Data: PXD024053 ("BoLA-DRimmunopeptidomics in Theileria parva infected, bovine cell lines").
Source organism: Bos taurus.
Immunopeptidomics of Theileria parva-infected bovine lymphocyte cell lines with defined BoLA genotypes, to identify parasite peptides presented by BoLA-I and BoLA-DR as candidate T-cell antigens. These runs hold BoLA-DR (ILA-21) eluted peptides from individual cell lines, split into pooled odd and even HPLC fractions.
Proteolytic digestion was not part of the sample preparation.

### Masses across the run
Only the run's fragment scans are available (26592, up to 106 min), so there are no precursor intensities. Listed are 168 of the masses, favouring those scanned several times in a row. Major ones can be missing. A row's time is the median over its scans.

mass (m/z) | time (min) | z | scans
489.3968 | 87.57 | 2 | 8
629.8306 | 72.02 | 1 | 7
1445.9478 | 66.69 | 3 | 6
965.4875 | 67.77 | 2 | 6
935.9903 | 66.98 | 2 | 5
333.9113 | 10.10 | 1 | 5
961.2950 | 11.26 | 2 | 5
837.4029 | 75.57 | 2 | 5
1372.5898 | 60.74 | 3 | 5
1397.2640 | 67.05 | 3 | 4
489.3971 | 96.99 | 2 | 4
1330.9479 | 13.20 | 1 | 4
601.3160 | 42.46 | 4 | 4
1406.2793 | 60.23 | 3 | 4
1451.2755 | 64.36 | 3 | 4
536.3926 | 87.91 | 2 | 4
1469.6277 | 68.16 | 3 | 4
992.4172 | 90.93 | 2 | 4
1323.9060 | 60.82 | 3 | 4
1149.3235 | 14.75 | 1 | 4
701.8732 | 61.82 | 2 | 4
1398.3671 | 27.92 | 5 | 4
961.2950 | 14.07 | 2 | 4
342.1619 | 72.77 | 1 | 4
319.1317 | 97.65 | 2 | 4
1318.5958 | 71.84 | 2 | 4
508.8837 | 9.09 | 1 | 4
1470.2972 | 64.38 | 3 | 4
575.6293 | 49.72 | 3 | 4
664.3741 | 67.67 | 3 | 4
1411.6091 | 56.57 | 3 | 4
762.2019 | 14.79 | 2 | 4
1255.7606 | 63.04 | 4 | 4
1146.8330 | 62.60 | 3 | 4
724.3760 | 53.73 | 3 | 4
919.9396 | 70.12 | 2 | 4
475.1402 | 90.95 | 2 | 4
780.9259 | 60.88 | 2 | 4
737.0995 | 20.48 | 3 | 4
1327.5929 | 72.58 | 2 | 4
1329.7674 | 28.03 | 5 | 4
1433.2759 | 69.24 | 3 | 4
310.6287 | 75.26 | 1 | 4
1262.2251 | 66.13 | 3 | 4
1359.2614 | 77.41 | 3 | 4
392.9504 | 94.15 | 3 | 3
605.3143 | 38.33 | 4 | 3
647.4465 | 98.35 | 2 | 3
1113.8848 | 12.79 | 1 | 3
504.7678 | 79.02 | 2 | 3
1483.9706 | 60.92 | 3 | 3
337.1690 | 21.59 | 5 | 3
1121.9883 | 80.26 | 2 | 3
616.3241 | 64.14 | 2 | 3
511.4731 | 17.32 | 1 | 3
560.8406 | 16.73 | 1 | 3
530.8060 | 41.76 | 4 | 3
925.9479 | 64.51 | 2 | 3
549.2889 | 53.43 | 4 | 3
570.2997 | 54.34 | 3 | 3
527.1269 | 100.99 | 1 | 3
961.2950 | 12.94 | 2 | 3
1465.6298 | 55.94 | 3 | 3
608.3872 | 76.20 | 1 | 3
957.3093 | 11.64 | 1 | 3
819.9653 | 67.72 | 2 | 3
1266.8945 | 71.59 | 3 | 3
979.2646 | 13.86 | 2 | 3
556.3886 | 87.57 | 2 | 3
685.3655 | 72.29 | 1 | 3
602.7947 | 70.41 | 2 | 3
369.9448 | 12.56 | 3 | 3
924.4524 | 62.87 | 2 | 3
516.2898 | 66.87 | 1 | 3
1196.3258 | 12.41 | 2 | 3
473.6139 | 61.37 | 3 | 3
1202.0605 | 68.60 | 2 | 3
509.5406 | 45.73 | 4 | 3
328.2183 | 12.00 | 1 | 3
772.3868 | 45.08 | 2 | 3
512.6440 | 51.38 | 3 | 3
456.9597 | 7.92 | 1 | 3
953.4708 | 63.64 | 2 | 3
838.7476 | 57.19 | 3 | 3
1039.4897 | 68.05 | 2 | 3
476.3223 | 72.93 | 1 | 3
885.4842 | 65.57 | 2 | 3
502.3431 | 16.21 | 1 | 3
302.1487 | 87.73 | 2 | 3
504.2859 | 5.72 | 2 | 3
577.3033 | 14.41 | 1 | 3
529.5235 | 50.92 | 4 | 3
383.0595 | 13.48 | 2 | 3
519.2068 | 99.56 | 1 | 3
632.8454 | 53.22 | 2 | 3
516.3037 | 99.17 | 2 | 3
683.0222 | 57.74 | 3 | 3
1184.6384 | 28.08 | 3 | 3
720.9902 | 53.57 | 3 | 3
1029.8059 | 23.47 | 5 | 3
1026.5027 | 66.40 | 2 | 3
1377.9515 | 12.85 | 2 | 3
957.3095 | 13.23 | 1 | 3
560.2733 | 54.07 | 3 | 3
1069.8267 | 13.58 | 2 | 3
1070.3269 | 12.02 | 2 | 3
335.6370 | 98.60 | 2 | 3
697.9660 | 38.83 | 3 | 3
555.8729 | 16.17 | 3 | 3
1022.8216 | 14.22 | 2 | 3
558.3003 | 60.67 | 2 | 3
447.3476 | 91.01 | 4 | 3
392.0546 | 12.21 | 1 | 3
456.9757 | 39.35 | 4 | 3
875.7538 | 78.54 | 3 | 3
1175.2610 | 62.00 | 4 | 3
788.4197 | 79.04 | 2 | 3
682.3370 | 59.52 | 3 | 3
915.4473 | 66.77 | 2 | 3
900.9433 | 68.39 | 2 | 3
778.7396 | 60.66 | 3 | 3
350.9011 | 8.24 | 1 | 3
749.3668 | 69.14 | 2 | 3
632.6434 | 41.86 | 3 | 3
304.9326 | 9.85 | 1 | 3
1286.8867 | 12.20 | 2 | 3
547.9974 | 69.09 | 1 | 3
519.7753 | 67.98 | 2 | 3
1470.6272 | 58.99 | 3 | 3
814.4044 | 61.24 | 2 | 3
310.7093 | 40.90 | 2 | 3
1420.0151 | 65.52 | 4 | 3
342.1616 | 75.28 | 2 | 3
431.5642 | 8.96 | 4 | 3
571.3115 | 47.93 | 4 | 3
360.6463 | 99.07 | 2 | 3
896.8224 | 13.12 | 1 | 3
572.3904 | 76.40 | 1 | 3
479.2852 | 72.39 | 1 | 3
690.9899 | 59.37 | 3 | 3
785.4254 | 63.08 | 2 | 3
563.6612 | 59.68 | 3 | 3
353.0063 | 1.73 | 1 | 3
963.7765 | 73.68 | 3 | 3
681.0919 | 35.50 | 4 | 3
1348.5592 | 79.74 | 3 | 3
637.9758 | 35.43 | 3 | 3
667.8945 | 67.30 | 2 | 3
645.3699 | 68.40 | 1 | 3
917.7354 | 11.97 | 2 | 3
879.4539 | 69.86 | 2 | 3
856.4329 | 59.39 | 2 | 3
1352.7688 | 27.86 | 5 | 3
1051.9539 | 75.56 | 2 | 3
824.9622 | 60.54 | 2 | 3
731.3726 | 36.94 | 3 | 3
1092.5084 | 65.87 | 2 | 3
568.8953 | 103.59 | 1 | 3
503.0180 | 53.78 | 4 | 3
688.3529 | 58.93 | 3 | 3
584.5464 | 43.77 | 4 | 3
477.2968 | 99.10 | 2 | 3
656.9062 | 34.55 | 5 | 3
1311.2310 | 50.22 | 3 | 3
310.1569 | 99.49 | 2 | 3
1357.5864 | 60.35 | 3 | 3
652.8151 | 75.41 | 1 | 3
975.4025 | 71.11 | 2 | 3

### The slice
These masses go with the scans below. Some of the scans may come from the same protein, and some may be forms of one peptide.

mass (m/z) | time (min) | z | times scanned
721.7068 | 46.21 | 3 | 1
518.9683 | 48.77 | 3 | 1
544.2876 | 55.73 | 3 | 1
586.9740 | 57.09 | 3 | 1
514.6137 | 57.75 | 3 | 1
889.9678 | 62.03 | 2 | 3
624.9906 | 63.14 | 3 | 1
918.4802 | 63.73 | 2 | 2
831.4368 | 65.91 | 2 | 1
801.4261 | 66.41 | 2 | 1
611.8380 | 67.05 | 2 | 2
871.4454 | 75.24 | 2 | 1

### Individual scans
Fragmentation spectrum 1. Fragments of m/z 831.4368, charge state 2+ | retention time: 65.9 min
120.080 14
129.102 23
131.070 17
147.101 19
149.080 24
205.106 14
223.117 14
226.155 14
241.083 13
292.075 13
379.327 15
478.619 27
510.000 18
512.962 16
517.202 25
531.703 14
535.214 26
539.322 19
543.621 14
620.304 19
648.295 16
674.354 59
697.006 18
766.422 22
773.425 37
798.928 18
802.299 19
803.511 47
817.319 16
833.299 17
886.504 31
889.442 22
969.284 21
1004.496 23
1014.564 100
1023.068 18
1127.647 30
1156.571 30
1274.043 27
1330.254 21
Sequence: SGFDGAIQLVSLNGRQ, probability 0.90
Peak assignments: 1014.564: y9, 674.354: y6, 773.425: y7, 886.504: y8, 1127.647: y10, 535.214: b6, 517.202: b6-H2O, 889.442: b9, 620.304: a7, 648.295: b7, 120.080: immonium F

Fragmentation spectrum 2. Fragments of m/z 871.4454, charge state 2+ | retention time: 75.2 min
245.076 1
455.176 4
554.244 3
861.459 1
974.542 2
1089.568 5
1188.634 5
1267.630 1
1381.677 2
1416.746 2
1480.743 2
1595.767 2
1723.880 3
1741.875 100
Sequence: (pyro)-QVDEVVDIMRVNVDK, probability 0.99
Peak assignments: 1741.875: precursor, 1188.634: y10, 1089.568: y9, 455.176: b4, 554.244: b5, 1416.746: y12, 1595.767: b14, 974.542: y8, 1381.677: b12, 1480.743: b13, 1267.630: b11, 861.459: y7

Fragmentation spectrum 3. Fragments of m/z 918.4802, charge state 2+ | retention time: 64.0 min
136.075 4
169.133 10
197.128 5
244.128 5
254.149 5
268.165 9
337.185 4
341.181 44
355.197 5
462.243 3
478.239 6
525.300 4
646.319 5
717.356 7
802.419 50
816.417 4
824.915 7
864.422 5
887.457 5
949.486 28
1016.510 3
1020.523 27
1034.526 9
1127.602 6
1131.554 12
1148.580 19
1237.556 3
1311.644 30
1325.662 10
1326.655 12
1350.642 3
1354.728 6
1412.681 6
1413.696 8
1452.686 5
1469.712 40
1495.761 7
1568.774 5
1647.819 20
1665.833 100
Sequence: GLPVGTYQAFPNIHPPQ, probability 0.99
Peak assignments: 1665.833: y15, 802.419: y7, 341.181: y3, 1469.712: y13, 1311.644: y11, 949.486: y8, 1020.523: y9, 1647.819: y15-H2O, 1148.580: y10, 1131.554: y10-NH3, 169.133: internal PV-CO, 268.165: b3, 1034.526: b10, 1413.696: y12 isotope, 1495.761: b14, 478.239: y4, 1412.681: y12, 887.457: b9, 1568.774: y14, 355.197: internal PVGT, 197.128: internal PV, 646.319: internal PVGTYQ, 1452.686: y13-NH3, 254.149: internal PVG, 244.128: y2, 816.417: b8, 525.300: b6, 136.075: immonium Y, 462.243: internal PNIH, 1016.510: b10-H2O

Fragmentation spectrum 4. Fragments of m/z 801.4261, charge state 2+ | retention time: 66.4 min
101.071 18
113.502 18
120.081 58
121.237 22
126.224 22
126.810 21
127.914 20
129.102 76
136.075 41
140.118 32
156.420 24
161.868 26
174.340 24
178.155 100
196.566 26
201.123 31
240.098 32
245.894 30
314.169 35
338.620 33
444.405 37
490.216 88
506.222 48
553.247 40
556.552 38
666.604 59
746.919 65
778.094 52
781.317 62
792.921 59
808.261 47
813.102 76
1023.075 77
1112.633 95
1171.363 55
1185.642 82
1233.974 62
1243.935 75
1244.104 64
Sequence: unidentified

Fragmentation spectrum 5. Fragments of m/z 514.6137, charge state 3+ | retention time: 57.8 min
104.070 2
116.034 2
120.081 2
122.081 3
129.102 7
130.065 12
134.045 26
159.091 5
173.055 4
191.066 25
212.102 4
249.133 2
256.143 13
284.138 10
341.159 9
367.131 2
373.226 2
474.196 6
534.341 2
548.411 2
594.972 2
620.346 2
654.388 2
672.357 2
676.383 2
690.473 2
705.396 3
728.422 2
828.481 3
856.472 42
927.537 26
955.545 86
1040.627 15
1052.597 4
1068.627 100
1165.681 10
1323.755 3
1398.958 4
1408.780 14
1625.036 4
Sequence: IGLIHGHQVIPWGD, probability 0.99
Peak assignments: 1068.627: b10, 955.545: b9, 856.472: b8, 134.045: y1, 191.066: y2, 1040.627: a10, 1408.780: b13, 256.143: internal PW-CO, 284.138: internal PW, 1165.681: b11, 341.159: internal PWG, 474.196: y4, 159.091: immonium W, 173.055: y2-H2O, 828.481: a8, 116.034: y1-H2O, 728.422: b7, 534.341: b5, 676.383: b12++

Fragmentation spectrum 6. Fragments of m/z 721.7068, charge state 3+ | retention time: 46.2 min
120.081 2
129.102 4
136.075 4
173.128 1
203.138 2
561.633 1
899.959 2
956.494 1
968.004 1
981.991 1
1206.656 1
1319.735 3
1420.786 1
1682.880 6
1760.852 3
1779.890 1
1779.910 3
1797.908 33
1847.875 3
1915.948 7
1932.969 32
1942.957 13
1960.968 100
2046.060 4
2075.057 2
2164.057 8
Sequence: SIAKRYSTNGKITFDDYIA, probability 0.90
Peak assignments: 1960.968: b17, 1797.908: b16, 1932.969: a17, 1942.957: b17-H2O, 1682.880: b15, 136.075: immonium Y, 1779.910: b16-H2O, 1319.735: b12, 203.138: y2, 120.081: immonium F, 173.128: a2, 981.991: y17++, 1206.656: b11, 1420.786: b13

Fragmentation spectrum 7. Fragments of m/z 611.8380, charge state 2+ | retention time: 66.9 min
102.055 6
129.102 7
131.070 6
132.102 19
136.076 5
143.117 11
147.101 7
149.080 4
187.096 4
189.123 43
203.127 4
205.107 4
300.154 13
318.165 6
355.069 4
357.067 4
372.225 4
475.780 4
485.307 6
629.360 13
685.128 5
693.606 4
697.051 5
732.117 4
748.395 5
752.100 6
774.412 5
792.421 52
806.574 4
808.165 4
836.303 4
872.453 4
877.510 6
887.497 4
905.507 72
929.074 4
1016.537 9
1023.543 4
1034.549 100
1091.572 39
Sequence: KGVSLGSYLEGL, probability 0.99
Peak assignments: 1034.549: b10, 905.507: b9, 792.421: b8, 189.123: y2, 1091.572: b11, 132.102: y1, 629.360: b7, 300.154: y3-H2O, 1016.537: b10-H2O, 318.165: y3, 102.055: immonium E, 485.307: b5, 877.510: a9, 136.076: immonium Y, 774.412: b8-H2O, 887.497: b9-H2O, 372.225: b4

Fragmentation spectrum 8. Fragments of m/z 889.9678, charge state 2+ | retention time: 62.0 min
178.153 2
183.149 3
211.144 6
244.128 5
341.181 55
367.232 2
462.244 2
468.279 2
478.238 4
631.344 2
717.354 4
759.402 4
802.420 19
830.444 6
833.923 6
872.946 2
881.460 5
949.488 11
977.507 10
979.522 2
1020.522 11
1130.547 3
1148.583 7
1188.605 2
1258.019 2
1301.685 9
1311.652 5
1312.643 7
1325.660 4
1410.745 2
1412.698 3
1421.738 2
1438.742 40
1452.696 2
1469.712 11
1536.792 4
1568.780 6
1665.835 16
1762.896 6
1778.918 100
Relative to scan 3, this peptide measures about 57.02 Da lighter. Shared peaks include that scan's y8, y9, y10, y11, y12, y13, y14 and y15. Moved by the same mass: scan 3's b3 to 211.144 (b2 here), b6 to 468.279 (b5 here), b8 to 759.402 (b7 here), b9 to 830.444 (b8 here), b10 to 977.507 (b9 here).
Sequence: LPVGTYQAFPNIHPPQ, probability 0.99
Peak assignments: 1778.918: precursor, 341.181: y3, 1438.742: b13, 802.420: y7, 1665.835: y15, 1469.712: y13, 1020.522: y9, 949.488: y8, 977.507: b9, 1301.685: b12, 1148.583: y10, 1568.780: y14, 830.444: b8, 211.144: b2, 244.128: y2, 1311.652: y11, 478.238: y4, 759.402: b7, 1412.698: y12, 183.149: a2, 468.279: b5, 631.344: b6, 462.244: internal PNIH, 1410.745: a13, 1188.605: b11, 367.232: b4, 1452.696: y13-NH3

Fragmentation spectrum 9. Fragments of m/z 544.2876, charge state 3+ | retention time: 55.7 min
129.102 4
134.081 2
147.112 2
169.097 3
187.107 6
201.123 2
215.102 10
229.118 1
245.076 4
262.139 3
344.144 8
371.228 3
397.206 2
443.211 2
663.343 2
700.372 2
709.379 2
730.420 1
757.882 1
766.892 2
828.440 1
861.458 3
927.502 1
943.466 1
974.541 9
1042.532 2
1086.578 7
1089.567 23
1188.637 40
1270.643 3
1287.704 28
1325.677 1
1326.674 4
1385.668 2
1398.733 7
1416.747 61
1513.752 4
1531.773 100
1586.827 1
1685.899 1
Compared with scan 2, the neutral mass is about 111.04 Da lighter. The peaks in common include scan 2's y7, y8, y9, y10 and y12. Moved by the same mass: that scan's b4 to 344.144 (b3 here), b5 to 443.211 (b4 here), b12 to 1270.643 (b11 here).
Sequence: VDEVVDIMRVNVDK, probability 0.99
Peak assignments: 1531.773: y13, 1416.747: y12, 1188.637: y10, 1287.704: y11, 1089.567: y9, 215.102: b2, 974.541: y8, 344.144: b3, 1398.733: y12-H2O, 187.107: a2, 129.102: y1-H2O, 245.076: internal DE, 1513.752: y13-H2O, 1270.643: b11, 861.458: y7, 262.139: y2, 201.123: internal EV-CO, 147.112: y1, 443.211: b4, 757.882: y13-NH3++, 229.118: internal EV, 730.420: y6

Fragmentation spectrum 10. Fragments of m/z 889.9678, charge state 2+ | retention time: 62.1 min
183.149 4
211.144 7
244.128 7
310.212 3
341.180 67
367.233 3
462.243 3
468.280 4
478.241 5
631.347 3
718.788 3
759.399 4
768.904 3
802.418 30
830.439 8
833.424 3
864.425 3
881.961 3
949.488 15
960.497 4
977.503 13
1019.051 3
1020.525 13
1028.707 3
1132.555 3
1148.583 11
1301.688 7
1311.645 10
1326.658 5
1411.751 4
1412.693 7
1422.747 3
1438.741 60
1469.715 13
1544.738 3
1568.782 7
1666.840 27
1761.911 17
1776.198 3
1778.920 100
Same precursor as scan 8 and at about the same time. Recurring here: scan 8's y7, y8, y9, y10, y11, y12, y13 and y14.
Sequence: LPVGTYQAFPNIHPPQ, probability 0.99
Peak assignments: 1778.920: precursor, 341.180: y3, 1438.741: b13, 802.418: y7, 949.488: y8, 1469.715: y13, 1020.525: y9, 977.503: b9, 1148.583: y10, 1311.645: y11, 830.439: b8, 211.144: b2, 1301.688: b12, 244.128: y2, 1568.782: y14, 1412.693: y12, 478.241: y4, 759.399: b7, 183.149: a2, 468.280: b5, 367.233: b4, 631.347: b6, 310.212: b3, 833.424: y15++, 462.243: internal PNIH

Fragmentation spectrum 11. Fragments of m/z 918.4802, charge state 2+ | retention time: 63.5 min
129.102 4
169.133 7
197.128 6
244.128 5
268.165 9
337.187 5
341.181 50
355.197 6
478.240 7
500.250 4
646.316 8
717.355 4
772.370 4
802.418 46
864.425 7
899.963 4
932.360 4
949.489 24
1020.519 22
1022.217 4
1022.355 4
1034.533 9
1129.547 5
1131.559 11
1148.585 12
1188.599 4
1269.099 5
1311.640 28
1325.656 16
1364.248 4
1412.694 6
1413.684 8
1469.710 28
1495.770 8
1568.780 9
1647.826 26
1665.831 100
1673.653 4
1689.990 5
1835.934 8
The same precursor as scan 3. Recurring here: scan 3's y8, y9, y10, y11, y12, y13, y14 and y15.
Sequence: GLPVGTYQAFPNIHPPQ, probability 0.99
Peak assignments: 1665.831: y15, 341.181: y3, 802.418: y7, 1469.710: y13, 1311.640: y11, 1647.826: y15-H2O, 949.489: y8, 1020.519: y9, 1148.585: y10, 1131.559: y10-NH3, 1034.533: b10, 268.165: b3, 1568.780: y14, 1835.934: precursor, 646.316: internal PVGTYQ, 1495.770: b14, 478.240: y4, 169.133: internal PV-CO, 197.128: internal PV, 355.197: internal PVGT, 1412.694: y12, 244.128: y2

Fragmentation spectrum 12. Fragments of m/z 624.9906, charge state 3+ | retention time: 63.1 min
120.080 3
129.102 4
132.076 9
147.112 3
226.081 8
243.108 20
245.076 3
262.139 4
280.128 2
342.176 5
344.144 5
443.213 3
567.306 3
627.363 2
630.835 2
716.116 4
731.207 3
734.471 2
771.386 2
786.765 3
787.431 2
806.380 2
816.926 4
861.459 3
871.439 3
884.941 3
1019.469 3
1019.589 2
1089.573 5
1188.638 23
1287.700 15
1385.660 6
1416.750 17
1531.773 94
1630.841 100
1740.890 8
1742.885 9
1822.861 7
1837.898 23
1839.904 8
Relative to scan 9, this peptide measures about 242.11 Da heavier. Shared peaks include scan 9's y1, y2, y7, y9, y10, y11, y12 and y13.
Sequence: NQVDEVVDIMRVNVDK, probability 0.99
Peak assignments: 1630.841: y14, 1531.773: y13, 1188.638: y10, 243.108: b2, 1416.750: y12, 1287.700: y11, 226.081: b2-NH3, 1740.890: y15-H2O, 1089.573: y9, 344.144: internal VDE, 342.176: b3, 262.139: y2, 129.102: y1-H2O, 871.439: y15-NH3++, 245.076: internal DE, 443.213: internal VDEV, 861.459: y7, 147.112: y1

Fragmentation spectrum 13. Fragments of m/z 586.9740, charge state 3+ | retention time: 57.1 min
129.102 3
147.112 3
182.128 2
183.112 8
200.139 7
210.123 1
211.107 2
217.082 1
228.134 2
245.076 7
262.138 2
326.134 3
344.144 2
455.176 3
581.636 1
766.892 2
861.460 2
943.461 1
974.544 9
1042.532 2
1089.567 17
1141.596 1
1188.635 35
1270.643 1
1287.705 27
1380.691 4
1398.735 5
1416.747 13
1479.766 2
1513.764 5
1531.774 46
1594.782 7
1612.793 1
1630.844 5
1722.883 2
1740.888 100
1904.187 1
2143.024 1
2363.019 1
Compared with scan 2, this peptide measures about 17.02 Da heavier. The peaks in common include scan 2's y7, y8, y9, y10 and y12. Shifted by that mass: scan 2's b14 to 1612.793.
Sequence: QVDEVVDIMRVNVDK, probability 0.99
Peak assignments: 1531.774: y13, 1188.635: y10, 1287.705: y11, 1089.567: y9, 1416.747: y12, 974.544: y8, 245.076: internal DE, 1594.782: b14-H2O, 200.139: a2, 1398.735: y12-H2O, 1513.764: y13-H2O, 1630.844: y14, 1380.691: b12-H2O, 455.176: b4-NH3, 326.134: b3-NH3, 129.102: y1-H2O, 147.112: y1, 344.144: internal VDE, 262.138: y2, 861.460: y7, 211.107: b2-NH3, 1479.766: b13-H2O, 228.134: b2, 217.082: internal DE-CO, 210.123: b2-H2O, 1612.793: b14

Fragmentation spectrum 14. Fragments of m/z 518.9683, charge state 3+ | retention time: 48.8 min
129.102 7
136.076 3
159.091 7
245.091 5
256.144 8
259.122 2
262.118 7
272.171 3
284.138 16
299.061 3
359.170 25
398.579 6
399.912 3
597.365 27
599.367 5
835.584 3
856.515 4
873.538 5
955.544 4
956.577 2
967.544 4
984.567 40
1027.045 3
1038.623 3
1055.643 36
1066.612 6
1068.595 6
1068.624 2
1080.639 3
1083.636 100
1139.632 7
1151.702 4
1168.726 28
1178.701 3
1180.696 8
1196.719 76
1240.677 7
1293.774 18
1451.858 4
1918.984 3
Sequence: KIGLIHGHQVIPWG, probability 0.90
Peak assignments: 1083.636: b10, 1196.719: b11, 984.567: b9, 1055.643: a10, 1168.726: a11, 359.170: y3, 1293.774: b12, 284.138: internal PW, 256.144: internal PW-CO, 159.091: immonium W, 262.118: y2, 1066.612: b10-NH3, 856.515: b8, 967.544: b9-NH3, 1178.701: b11-H2O, 956.577: a9

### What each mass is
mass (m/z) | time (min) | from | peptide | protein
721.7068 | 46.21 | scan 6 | SIAKRYSTNGKITFDDYIA | SRI
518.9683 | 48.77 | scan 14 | KIGLIHGHQVIPWG | VPS29
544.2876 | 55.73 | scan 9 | VDEVVDIMRVNVDK | VAMP3 (or a close relative)
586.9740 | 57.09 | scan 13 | QVDEVVDIMRVNVDK | VAMP3 (or a close relative)
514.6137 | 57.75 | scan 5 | IGLIHGHQVIPWGD | VPS29
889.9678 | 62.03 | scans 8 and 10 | LPVGTYQAFPNIHPPQ | IST1
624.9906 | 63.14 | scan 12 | NQVDEVVDIMRVNVDK | VAMP3
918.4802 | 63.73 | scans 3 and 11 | GLPVGTYQAFPNIHPPQ | IST1
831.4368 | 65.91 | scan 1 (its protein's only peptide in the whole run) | SGFDGAIQLVSLNGRQ | AGRN (rests on one peptide)
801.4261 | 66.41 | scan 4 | unknown | -
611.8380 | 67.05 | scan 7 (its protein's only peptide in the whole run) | KGVSLGSYLEGL | PRELID3B (rests on one peptide)
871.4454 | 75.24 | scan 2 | (pyro)-QVDEVVDIMRVNVDK | VAMP3 (or a close relative)

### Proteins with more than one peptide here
- Scans 2, 9, 12 and 13: 3 peptides of Vesicle-associated membrane protein 3 (VAMP3, Q2KJD2). These scans cover residues 24-39 of its 104 residues. 2 of the peptides could also come from a close relative.
- Scans 3, 8, 10 and 11: 2 peptides of IST1 homolog (IST1, Q3ZBV1). These scans cover residues 256-272 of its 364 residues.
- Scans 5 and 14: 2 peptides of Vacuolar protein sorting-associated protein 29 (VPS29, Q3T0M0). These scans cover residues 85-99 of its 186 residues.